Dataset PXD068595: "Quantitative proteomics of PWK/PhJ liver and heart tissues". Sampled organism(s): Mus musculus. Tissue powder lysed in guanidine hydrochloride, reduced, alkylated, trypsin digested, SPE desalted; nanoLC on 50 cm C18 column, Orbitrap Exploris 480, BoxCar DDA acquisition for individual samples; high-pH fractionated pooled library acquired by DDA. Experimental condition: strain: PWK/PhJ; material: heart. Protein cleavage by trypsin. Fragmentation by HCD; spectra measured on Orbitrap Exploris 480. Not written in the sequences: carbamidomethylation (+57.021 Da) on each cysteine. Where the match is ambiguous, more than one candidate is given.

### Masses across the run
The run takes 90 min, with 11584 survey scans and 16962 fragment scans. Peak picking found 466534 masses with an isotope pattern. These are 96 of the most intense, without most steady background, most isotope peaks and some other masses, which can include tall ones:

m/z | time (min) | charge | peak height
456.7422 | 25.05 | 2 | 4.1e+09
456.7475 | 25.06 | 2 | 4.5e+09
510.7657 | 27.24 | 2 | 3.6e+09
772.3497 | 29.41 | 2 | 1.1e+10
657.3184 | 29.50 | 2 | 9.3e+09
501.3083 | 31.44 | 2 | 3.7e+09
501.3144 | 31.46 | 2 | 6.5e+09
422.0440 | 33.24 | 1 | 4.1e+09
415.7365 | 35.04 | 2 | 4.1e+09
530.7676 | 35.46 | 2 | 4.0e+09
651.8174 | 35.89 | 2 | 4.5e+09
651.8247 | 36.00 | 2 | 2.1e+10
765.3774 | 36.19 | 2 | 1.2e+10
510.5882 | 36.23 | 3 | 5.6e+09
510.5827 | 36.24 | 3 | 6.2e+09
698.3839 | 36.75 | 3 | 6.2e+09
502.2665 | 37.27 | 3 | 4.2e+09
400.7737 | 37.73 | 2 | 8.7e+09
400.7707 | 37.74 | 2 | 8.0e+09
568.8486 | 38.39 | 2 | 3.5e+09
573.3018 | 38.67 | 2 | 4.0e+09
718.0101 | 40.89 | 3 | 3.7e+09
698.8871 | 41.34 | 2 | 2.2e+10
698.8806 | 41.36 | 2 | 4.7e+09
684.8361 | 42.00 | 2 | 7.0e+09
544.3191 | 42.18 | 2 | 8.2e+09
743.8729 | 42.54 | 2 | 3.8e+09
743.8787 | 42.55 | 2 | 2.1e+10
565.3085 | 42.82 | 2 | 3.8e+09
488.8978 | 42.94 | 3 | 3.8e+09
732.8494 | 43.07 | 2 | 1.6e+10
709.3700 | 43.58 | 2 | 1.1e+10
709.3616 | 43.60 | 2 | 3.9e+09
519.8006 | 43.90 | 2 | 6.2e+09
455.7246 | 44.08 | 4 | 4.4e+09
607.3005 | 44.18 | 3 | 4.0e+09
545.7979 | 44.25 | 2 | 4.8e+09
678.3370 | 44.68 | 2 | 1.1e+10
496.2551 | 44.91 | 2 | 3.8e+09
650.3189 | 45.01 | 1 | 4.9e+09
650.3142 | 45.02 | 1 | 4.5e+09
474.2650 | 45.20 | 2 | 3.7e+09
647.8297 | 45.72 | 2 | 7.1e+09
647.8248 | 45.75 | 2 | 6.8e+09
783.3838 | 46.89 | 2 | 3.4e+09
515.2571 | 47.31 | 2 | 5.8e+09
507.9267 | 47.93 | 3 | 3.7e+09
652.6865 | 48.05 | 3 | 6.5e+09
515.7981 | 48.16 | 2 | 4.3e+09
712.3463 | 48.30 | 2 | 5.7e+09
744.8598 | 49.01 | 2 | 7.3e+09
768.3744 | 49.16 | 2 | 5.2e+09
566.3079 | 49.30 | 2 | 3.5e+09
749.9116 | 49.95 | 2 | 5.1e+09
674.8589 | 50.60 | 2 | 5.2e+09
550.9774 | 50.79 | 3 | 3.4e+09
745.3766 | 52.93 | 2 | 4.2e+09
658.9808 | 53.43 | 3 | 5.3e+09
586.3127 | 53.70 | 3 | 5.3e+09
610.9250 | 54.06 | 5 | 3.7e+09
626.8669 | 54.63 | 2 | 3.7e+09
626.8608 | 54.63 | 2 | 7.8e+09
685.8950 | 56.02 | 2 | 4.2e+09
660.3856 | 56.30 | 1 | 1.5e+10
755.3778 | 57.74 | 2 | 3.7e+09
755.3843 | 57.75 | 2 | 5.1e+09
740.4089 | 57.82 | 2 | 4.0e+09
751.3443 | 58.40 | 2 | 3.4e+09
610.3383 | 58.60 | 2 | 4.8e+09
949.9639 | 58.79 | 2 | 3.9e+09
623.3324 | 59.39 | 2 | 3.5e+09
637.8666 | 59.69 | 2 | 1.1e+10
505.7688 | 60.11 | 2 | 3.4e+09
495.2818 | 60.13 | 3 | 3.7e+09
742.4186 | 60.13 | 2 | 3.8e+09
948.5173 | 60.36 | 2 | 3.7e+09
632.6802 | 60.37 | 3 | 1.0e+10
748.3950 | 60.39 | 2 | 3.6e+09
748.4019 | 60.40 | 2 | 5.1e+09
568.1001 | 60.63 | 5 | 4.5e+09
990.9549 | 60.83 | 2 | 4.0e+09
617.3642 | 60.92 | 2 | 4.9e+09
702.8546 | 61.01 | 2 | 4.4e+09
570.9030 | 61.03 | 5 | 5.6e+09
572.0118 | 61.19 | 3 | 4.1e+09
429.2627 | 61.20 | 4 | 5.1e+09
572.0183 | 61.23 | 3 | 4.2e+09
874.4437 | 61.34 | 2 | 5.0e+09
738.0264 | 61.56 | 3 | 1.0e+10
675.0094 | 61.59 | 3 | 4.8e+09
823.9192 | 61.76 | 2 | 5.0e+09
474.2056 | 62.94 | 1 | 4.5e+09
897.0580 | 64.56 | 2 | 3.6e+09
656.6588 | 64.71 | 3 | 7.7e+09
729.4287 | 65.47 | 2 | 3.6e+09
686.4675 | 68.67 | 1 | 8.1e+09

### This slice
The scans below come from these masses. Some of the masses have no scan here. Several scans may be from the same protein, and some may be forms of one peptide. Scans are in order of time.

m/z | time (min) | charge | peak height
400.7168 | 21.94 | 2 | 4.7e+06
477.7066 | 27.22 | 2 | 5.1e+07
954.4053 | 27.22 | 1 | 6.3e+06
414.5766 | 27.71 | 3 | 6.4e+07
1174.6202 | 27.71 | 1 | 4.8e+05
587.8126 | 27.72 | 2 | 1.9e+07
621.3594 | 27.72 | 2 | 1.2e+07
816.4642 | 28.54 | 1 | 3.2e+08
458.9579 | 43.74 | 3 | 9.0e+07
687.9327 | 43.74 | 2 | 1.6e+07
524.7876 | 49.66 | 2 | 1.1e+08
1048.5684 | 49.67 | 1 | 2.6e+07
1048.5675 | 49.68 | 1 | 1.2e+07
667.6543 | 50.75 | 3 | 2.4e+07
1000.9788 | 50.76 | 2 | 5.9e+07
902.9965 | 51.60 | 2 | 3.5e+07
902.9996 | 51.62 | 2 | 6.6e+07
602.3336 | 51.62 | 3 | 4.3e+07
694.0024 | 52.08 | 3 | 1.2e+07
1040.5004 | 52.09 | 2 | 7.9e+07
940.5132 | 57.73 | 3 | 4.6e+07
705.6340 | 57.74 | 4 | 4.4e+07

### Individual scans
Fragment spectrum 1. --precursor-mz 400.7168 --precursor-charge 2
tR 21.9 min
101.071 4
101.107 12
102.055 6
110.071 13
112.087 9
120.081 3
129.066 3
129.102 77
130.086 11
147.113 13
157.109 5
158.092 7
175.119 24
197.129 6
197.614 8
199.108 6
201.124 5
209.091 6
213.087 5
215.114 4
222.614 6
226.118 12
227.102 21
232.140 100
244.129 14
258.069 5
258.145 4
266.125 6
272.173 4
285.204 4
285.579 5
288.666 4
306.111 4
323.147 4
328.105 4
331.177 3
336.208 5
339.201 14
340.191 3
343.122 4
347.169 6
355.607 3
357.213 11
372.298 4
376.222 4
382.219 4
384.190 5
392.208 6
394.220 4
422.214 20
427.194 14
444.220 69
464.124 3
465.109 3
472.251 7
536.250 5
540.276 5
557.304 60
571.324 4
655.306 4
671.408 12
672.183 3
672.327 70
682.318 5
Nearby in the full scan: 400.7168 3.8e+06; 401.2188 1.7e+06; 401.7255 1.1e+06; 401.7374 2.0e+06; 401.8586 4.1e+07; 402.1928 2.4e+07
Fragment assignments: y1+ (175.119); y2+ (232.140); y3+ (347.169); y4+ (444.220); y4++ (222.614); y5+ (557.304); y6+ (672.327); b2+ (244.129); b3+ (357.213); y1-H2O+ (157.109); y1-NH3+ (158.092); y2-NH3+ (215.114); y4-NH3+ (427.194); y5-NH3+ (540.276); y6-NH3+ (655.306); b2-H2O+ (226.118); b2-NH3+ (227.102); b3-H2O+ (339.201); b3-NH3+ (340.191); a1+ (101.107); precursor-NH3++ (392.208); int(PD) (213.087); R-NH3 immonium (112.087)
Possible identities: {"KDLPDGR": "high, 99%"}
Protein: Titin (Ttn, A2ASS6)

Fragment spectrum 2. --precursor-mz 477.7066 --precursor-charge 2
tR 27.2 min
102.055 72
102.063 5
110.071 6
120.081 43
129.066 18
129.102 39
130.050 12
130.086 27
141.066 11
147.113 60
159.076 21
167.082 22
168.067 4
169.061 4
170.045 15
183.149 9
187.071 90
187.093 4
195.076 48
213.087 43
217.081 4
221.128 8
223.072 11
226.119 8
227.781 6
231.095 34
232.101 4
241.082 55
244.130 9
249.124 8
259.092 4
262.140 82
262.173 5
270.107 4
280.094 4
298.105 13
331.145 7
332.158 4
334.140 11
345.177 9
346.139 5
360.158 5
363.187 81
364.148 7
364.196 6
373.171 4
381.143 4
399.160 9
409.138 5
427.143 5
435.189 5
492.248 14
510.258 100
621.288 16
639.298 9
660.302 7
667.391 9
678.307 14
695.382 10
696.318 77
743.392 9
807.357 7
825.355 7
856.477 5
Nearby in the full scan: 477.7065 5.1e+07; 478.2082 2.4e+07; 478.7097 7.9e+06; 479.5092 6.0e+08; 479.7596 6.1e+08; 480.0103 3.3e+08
Fragment assignments: y1+ (147.113); y2+ (262.140); y3+ (363.187); y4+ (510.258); y5+ (639.298); y6+ (696.318); y7+ (825.355); b2+ (259.092); y1-H2O+ (129.102); y1-NH3+ (130.086); y2-H2O+ (244.130); y3-H2O+ (345.177); y4-H2O+ (492.248); y5-H2O+ (621.288); y6-H2O+ (678.307); y7-H2O+ (807.357); b2-H2O+ (241.082); b3-H2O+ (298.105); b4-H2O+ (427.143); a1+ (102.055); a2+ (231.095); int(EG-CO) (159.076); int(EG-H2O) (169.061); int(EG) (187.071); int(TD) (217.081); int(FT-CO) (221.128); int(FT) (249.124); int(GEF) (334.140); int(FTD-H2O) (346.139); int(FTD) (364.148); int(GEFT) (435.189); F immonium (120.081)
Possible identities: {"EEGEFTDK": "high, 99%"}
Protein: Titin (Ttn, A2ASS6)

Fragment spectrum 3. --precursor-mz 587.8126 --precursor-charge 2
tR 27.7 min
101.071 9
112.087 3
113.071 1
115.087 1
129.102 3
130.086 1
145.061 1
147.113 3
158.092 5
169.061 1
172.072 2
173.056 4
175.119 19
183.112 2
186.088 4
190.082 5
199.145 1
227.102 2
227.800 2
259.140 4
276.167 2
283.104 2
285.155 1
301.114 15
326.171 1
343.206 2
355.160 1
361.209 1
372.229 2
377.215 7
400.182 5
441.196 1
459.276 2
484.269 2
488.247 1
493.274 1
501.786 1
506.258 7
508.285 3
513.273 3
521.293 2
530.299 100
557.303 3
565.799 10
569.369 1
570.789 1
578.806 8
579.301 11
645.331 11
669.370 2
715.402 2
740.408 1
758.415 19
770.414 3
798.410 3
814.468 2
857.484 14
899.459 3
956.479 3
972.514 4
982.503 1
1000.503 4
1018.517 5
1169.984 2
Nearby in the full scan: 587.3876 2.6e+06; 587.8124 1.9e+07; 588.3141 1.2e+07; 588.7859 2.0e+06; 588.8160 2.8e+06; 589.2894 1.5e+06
Fragment assignments: y1+ (175.119); y2+ (276.167); y3+ (377.215); y4+ (506.258); y8++ (501.786); y9++ (530.299); b2+ (173.056); b3+ (301.114); b4+ (400.182); b5+ (513.273); b6+ (669.370); b7+ (798.410); b8+ (899.459); b9+ (1000.503); y1-NH3+ (158.092); y2-NH3+ (259.140); y4-H2O+ (488.247); y5-NH3+ (645.331); y6-NH3+ (758.415); y7-NH3+ (857.484); y8-NH3++ (493.274); y9-H2O++ (521.293); b3-H2O+ (283.104); b9-H2O+ (982.503); a2+ (145.061); a7+ (770.414); a9+ (972.514); precursor-H2O++ (578.806); precursor-NH3++ (579.301); int(GQ) (186.088); int(GQV) (285.155); Q immonium (101.071); R-NH3 immonium (112.087)
Possible identities: {"DGQVLRETTR": "high, 99%"}
Protein: Titin (Ttn, A2ASS6)

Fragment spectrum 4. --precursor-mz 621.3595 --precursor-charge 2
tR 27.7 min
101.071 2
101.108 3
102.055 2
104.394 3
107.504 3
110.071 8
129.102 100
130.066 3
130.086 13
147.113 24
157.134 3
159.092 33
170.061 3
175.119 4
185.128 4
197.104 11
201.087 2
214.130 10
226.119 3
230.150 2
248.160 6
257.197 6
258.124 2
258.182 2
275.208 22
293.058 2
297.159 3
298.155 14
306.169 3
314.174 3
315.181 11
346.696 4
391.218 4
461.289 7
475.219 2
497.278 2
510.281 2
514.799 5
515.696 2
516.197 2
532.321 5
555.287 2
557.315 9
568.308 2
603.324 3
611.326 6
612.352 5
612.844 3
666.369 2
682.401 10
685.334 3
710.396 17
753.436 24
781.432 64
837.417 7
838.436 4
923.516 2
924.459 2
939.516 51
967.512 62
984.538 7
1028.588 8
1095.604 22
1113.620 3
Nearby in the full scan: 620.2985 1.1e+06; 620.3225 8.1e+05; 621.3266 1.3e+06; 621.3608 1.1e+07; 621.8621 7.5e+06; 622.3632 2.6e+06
Fragment assignments: y1+ (147.113); y2+ (275.208); y3+ (461.289); y4+ (532.321); y9+ (1028.588); y9++ (514.799); b2+ (214.130); b5+ (510.281); b6+ (611.326); b6++ (306.169); b7+ (710.396); b8+ (781.432); b8++ (391.218); b9+ (967.512); b10+ (1095.604); y1-H2O+ (129.102); y1-NH3+ (130.086); y2-H2O+ (257.197); y2-NH3+ (258.182); b2-NH3+ (197.104); b6-H2O++ (297.159); b7-H2O++ (346.696); a7+ (682.401); a8+ (753.436); a9+ (939.516); precursor-H2O++ (612.352); precursor-NH3++ (612.844); int(PQ) (226.119); int(AW) (258.124); int(WK) (315.181); int(PQATVA) (568.308); Q immonium (101.071); K immonium (101.108); W immonium (159.092)
Possible identities: {"GRPQATVAWKK": "high, 99%"}
Protein: Titin (Ttn, A2ASS6)

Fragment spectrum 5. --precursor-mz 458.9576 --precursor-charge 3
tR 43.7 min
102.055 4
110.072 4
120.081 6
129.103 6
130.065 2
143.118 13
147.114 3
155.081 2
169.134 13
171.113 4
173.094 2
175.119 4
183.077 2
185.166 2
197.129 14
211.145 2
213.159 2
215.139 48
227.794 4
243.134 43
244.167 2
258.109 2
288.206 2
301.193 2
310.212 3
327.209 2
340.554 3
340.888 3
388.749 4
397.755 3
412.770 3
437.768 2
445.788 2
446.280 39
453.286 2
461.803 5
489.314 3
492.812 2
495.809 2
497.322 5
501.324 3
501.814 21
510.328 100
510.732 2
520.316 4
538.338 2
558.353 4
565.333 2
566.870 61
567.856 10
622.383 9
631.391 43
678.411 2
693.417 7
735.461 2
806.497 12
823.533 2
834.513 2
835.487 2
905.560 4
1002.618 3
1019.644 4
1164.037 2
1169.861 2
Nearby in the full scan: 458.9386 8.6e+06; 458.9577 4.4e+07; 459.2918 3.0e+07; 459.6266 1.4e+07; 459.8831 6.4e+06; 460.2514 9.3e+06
Fragment assignments: y1+ (147.114); y2+ (244.167); y4+ (497.322); y5++ (327.209); y7+ (823.533); y8++ (461.803); y9+ (1019.644); y9++ (510.328); y9+++ (340.554); y10++ (566.870); y11++ (631.391); b2+ (243.134); y1-H2O+ (129.103); y6-NH3+ (693.417); y7-NH3+ (806.497); y8-NH3+ (905.560); y9-NH3+ (1002.618); y9-NH3++ (501.814); y10-NH3++ (558.353); y11-H2O++ (622.383); a2+ (215.139); precursor-NH3+++ (453.286); int(IG-CO) (143.118); int(PV-CO) (169.134); int(IG) (171.113); int(VI-CO) (185.166); int(PV) (197.129); int(IP) (211.145); int(VI) (213.159); int(IPV) (310.212); E immonium (102.055); y9+++ 13C (340.888)
Possible identities: {"IEIPVIGRPRPK": "high, 99%"}
Protein: Titin (Ttn, A2ASS6)

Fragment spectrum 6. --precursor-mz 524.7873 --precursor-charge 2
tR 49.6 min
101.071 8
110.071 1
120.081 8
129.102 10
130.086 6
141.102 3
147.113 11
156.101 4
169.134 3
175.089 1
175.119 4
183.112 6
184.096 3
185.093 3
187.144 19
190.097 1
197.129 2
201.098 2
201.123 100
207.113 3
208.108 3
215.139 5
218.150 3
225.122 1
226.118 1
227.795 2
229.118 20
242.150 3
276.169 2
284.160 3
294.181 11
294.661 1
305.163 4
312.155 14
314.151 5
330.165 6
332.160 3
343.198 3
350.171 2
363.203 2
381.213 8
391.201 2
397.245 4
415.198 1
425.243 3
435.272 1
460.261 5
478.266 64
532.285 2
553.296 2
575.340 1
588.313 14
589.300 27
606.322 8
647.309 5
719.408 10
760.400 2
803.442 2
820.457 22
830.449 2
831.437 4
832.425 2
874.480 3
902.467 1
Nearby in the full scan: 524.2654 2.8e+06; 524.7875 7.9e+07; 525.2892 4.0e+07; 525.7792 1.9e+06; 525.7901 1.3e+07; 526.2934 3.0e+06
Fragment assignments: y1+ (147.113); y2+ (294.181); y3+ (381.213); y4+ (478.266); y5+ (606.322); y6+ (719.408); y7+ (820.457); b2+ (229.118); b3+ (330.165); b8+ (902.467); y1-H2O+ (129.102); y1-NH3+ (130.086); y2-H2O+ (276.169); y3-H2O+ (363.203); y5-H2O+ (588.313); y5-NH3+ (589.300); y5-H2O++ (294.661); b3-H2O+ (312.155); b4-H2O+ (425.243); b5-H2O+ (553.296); a2+ (201.123); int(PS) (185.093); int(LT-CO) (187.144); int(LT-H2O) (197.129); int(LT) (215.139); int(QP) (226.118); int(IQ) (242.150); int(PSF-H2O) (314.151); int(PSF) (332.160); int(TIQ) (343.198); Q immonium (101.071); F immonium (120.081)
Possible identities: {"DLTIQPSFK": "high, 99%"}
Protein: Titin (Ttn, A2ASS6)

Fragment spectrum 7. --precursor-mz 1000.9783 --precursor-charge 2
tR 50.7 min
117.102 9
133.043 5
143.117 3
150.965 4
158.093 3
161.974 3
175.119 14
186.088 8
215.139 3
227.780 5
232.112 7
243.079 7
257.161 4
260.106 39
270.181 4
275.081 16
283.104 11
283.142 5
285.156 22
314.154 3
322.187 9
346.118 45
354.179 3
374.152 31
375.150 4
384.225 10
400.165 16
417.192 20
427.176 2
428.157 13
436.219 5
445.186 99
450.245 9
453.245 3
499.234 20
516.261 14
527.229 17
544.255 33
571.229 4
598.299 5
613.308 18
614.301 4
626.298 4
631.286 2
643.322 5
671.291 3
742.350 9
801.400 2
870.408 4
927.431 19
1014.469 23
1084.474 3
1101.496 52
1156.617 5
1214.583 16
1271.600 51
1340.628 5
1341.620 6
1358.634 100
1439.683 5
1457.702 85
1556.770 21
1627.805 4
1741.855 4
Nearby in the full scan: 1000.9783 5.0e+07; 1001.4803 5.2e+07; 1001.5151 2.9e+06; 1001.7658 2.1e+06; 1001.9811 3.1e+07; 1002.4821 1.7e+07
Fragment assignments: y1+ (175.119); y2+ (322.187); y3+ (450.245); y4+ (613.308); y5+ (742.350); y6+ (870.408); y7+ (927.431); y8+ (1014.469); y9+ (1101.496); y10+ (1214.583); y11+ (1271.600); y12+ (1358.634); y13+ (1457.702); y14+ (1556.770); y15+ (1627.805); y16+ (1741.855); b2+ (260.106); b3+ (374.152); b4+ (445.186); b5+ (544.255); b6+ (643.322); y1-NH3+ (158.093); y9-NH3+ (1084.474); y12-H2O+ (1340.628); y13-H2O+ (1439.683); b4-H2O+ (427.176); b4-NH3+ (428.157); b5-NH3+ (527.229); b6-NH3+ (626.298); a2+ (232.112); a4+ (417.192); a5+ (516.261); int(NA) (186.088); int(AVV) (270.181); int(CN) (275.081); int(NAV) (285.156); int(CNA) (346.118); int(NAVV) (384.225); C(cam) immonium (133.043); y12-H2O+ 13C (1341.620)
Possible identities: {"VCNAVVSGLSSGQEYQFR": "high, 99%"}
Protein: Titin (Ttn, A2ASS6)

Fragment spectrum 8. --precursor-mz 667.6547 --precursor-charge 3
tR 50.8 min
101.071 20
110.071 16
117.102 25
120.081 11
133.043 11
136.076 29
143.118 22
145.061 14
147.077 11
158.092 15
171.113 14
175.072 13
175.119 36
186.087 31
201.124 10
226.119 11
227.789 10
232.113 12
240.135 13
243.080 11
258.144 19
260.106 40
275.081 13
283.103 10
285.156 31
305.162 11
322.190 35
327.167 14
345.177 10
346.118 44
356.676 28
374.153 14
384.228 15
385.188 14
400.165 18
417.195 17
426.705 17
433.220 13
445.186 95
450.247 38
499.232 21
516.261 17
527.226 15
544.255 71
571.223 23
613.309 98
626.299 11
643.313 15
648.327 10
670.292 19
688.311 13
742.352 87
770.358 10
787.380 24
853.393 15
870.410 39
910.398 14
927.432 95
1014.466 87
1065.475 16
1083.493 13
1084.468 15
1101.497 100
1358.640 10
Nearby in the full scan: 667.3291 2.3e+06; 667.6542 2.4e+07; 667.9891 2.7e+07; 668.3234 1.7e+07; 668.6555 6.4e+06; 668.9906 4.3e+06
Same neutral mass as scan 7, at another charge and at about the same time. Shared peaks include that scan's y3+, y4+, y5+, y6+, y7+, y8+, y9+ and y12+.
Fragment assignments: y1+ (175.119); y2+ (322.190); y3+ (450.247); y4+ (613.309); y5+ (742.352); y6+ (870.410); y7+ (927.432); y8+ (1014.466); y9+ (1101.497); y12+ (1358.640); b2+ (260.106); b3+ (374.153); b4+ (445.186); b5+ (544.255); b8+ (787.380); y1-NH3+ (158.092); y2-NH3+ (305.162); y3-NH3+ (433.220); y6-H2O++ (426.705); y7-NH3+ (910.398); y9-H2O+ (1083.493); y9-NH3+ (1084.468); b5-NH3+ (527.226); b6-NH3+ (626.299); a2+ (232.113); a4+ (417.195); a5+ (516.261); int(AV-CO) (143.118); int(SG) (145.061); int(SS-CO) (147.077); int(AV) (171.113); int(SS) (175.072); int(NA) (186.087); int(LS) (201.124); int(SGL-H2O) (240.135); int(SGL) (258.144); int(CN) (275.081); int(NAV) (285.156); int(SGLS) (345.177); int(CNA) (346.118); Q immonium (101.071); F immonium (120.081); C(cam) immonium (133.043); Y immonium (136.076)
Possible identities: {"VCNAVVSGLSSGQEYQFR": "high, 99%"}
Protein: Titin (Ttn, A2ASS6)

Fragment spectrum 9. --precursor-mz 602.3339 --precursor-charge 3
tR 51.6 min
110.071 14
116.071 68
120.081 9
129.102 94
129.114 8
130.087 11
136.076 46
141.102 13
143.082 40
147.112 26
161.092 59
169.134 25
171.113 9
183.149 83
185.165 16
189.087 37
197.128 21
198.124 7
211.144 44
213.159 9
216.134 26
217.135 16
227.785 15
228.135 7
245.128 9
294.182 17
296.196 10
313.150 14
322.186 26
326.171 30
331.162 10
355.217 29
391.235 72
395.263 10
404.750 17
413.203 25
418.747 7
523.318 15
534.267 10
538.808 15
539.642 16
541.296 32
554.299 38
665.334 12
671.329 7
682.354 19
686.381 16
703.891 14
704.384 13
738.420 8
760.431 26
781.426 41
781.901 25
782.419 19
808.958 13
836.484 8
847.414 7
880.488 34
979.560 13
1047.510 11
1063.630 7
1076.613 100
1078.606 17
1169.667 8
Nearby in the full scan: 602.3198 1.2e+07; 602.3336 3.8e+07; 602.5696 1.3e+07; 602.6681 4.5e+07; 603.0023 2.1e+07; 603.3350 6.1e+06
Fragment assignments: y1+ (147.112); y2+ (294.182); y3+ (391.235); y4+ (554.299); y5+ (682.354); y6+ (781.426); y7+ (880.488); y8+ (979.560); y9+ (1076.613); y9++ (538.808); y12++ (703.891); y13++ (760.431); y14++ (808.958); y14+++ (539.642); b2+ (189.087); y1-H2O+ (129.102); y1-NH3+ (130.087); y5-NH3+ (665.334); a2+ (161.092); int(PVV) (296.196); int(DSK-H2O) (313.150); int(PLD) (326.171); int(DSK) (331.162); int(PVVV) (395.263); int(PLDS) (413.203); int(PLDSK) (541.296); F immonium (120.081); Y immonium (136.076)
Possible identities: {"STPLDSKPVVVQYPFK": "high, 99%"}
Protein: Titin (Ttn, A2ASS6)

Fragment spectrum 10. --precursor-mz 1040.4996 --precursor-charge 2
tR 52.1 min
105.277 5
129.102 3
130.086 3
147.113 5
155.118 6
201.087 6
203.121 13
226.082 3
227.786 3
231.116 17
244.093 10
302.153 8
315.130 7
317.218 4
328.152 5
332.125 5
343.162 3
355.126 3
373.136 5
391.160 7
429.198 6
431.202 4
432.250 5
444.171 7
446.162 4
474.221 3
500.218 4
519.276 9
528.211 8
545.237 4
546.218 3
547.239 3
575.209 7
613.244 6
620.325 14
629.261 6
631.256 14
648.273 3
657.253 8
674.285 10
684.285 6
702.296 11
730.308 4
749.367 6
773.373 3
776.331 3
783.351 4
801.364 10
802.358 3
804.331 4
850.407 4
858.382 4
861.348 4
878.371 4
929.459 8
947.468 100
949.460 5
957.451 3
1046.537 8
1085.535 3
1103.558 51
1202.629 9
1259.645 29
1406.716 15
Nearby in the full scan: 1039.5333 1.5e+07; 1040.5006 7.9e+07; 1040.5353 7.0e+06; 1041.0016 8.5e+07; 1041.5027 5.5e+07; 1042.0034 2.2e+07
Fragment assignments: y1+ (147.113); y3+ (317.218); y5+ (519.276); y6+ (620.325); y7+ (749.367); y8+ (850.407); y9+ (947.468); y10+ (1046.537); y11+ (1103.558); y12+ (1202.629); y13+ (1259.645); y14+ (1406.716); b2+ (231.116); b3+ (302.153); b5+ (545.237); b6+ (674.285); b8+ (878.371); y1-H2O+ (129.102); y1-NH3+ (130.086); y9-H2O+ (929.459); b5-NH3+ (528.211); b6-NH3+ (657.253); b8-NH3+ (861.348); a2+ (203.121); int(AE) (201.087); int(EN-H2O) (226.082); int(EN) (244.093); int(AEN) (315.130); int(PTE) (328.152); int(MAE) (332.125); int(ENE-H2O) (355.126); int(ENE) (373.136); int(NEF) (391.160); int(PTET) (429.198); int(AENE) (444.171); int(PTETSD) (631.256)
Possible identities: {"VMAENEFGVGVPTETSDAVK": "high, 99%"}
Protein: Titin (Ttn, A2ASS6)

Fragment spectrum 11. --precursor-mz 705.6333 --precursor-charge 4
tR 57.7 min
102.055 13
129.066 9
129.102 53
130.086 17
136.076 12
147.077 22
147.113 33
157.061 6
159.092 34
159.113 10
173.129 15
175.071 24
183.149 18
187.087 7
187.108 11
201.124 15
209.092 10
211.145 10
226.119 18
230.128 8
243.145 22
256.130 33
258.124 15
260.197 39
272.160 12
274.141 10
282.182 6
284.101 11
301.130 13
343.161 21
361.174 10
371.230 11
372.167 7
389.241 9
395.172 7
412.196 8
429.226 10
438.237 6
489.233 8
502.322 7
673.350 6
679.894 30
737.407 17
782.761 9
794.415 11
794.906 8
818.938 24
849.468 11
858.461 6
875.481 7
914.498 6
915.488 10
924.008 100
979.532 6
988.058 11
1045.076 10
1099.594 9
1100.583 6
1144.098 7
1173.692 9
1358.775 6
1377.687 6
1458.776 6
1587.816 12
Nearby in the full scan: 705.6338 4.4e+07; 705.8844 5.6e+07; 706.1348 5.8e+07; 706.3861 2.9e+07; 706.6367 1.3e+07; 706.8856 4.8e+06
Fragment assignments: y1+ (147.113); y2+ (260.197); y3+ (389.241); y4+ (502.322); y10+ (1173.692); y13+ (1358.775); y13++ (679.894); y14++ (737.407); y15++ (818.938); y16++ (875.481); y17++ (924.008); y18++ (988.058); y19++ (1045.076); y21+++ (782.761); y23+++ (849.468); b2+ (175.071); b3+ (274.141); b4+ (361.174); y1-H2O+ (129.102); y1-NH3+ (130.086); y3-H2O+ (371.230); y17-NH3++ (915.488); y18-NH3++ (979.532); b2-H2O+ (157.061); b3-H2O+ (256.130); b4-H2O+ (343.161); a2+ (147.077); int(GA) (129.066); int(SV-CO) (159.113); int(SL-CO) (173.129); int(PI-CO) (183.149); int(SV) (187.108); int(SL) (201.124); int(PI) (211.145); int(GAP) (226.119); int(AW-CO) (230.128); int(NK) (243.145); int(AW) (258.124); int(SLA) (272.160); int(WN) (301.130); int(AWN) (372.167); int(WNK) (429.226); int(PIYD) (489.233); E immonium (102.055); Y immonium (136.076); W immonium (159.092)
Possible identities: {"SSVSLAWNKPIYDGGAPVRGYVIELK": "high, 99%"}
Protein: Titin (Ttn, A2ASS6)

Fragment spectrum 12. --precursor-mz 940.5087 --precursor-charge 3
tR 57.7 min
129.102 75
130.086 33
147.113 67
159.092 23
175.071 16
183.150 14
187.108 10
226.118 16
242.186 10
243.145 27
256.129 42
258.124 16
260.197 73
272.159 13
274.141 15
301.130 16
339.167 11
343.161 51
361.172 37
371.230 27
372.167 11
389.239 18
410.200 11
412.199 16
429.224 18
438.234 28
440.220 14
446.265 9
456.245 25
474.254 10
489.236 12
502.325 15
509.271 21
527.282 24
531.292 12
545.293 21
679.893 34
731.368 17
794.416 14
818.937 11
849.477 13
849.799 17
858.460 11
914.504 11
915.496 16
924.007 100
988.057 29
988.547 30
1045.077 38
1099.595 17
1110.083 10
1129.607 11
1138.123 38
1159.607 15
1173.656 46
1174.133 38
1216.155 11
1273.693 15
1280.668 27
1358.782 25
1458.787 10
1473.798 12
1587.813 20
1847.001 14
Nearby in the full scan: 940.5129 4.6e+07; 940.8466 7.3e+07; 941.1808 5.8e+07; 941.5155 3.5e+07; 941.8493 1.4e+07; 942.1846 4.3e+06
The same neutral mass as scan 11, in a different charge state and at about the same time. Shared peaks include scan 11's y3+, y4+, y13+, y13++, y15++, y17++, y18++ and y19++.
Fragment assignments: y1+ (147.113); y2+ (260.197); y3+ (389.239); y4+ (502.325); y13+ (1358.782); y13++ (679.893); y14+ (1473.798); y15++ (818.937); y17+ (1847.001); y17++ (924.007); y18++ (988.057); y19++ (1045.077); y20++ (1138.123); y23++ (1273.693); b2+ (175.071); b3+ (274.141); b4+ (361.172); b5+ (474.254); b6+ (545.293); b7+ (731.368); b21++ (1110.083); b22++ (1159.607); b23++ (1216.155); b24++ (1280.668); y1-H2O+ (129.102); y1-NH3+ (130.086); y2-H2O+ (242.186); y3-H2O+ (371.230); y17-NH3++ (915.496); y20-NH3++ (1129.607); b3-H2O+ (256.129); b4-H2O+ (343.161); b5-H2O+ (456.245); b6-H2O+ (527.282); int(SV) (187.108); int(GAP) (226.118); int(NK) (243.145); int(AW) (258.124); int(SLA) (272.159); int(WN) (301.130); int(AWN) (372.167); int(WNK) (429.224); int(PIYD) (489.236); W immonium (159.092)
Possible identities: {"SSVSLAWNKPIYDGGAPVRGYVIELK": "high, 99%"}
Protein: Titin (Ttn, A2ASS6)

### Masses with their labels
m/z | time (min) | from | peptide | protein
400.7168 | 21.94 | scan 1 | KDLPDGR | Ttn
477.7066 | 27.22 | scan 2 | EEGEFTDK | Ttn
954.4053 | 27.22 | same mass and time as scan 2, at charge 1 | EEGEFTDK | Ttn
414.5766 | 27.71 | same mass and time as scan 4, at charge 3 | GRPQATVAWKK | Ttn
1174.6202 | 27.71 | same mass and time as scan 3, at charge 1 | DGQVLRETTR | Ttn
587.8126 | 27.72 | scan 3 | DGQVLRETTR | Ttn
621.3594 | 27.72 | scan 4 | GRPQATVAWKK | Ttn
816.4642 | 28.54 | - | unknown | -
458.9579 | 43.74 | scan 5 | IEIPVIGRPRPK | Ttn
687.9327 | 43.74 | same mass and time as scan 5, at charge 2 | IEIPVIGRPRPK | Ttn
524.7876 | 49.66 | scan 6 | DLTIQPSFK | Ttn
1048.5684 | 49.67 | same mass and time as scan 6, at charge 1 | DLTIQPSFK | Ttn
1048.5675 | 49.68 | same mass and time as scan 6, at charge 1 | DLTIQPSFK | Ttn
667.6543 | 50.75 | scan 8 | VCNAVVSGLSSGQEYQFR | Ttn
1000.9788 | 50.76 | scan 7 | VCNAVVSGLSSGQEYQFR | Ttn
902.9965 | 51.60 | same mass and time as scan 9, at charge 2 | STPLDSKPVVVQYPFK | Ttn
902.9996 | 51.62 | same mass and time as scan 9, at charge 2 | STPLDSKPVVVQYPFK | Ttn
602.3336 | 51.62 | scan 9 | STPLDSKPVVVQYPFK | Ttn
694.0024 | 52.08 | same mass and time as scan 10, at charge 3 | VMAENEFGVGVPTETSDAVK | Ttn
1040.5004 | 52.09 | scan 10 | VMAENEFGVGVPTETSDAVK | Ttn
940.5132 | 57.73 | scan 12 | SSVSLAWNKPIYDGGAPVRGYVIELK | Ttn
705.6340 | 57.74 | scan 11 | SSVSLAWNKPIYDGGAPVRGYVIELK | Ttn

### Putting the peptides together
- Scans 1, 2, 3, 4, 5, 6, 7, 8, 9, 10, 11 and 12: 10 peptides of Titin (Ttn, A2ASS6). These scans cover residues 25850-25857, 25978-25997, 26056-26073, 26096-26104, 26120-26131, 26277-26292, 26431-26437, 26806-26831 and 27209-27229 of its 35213 residues.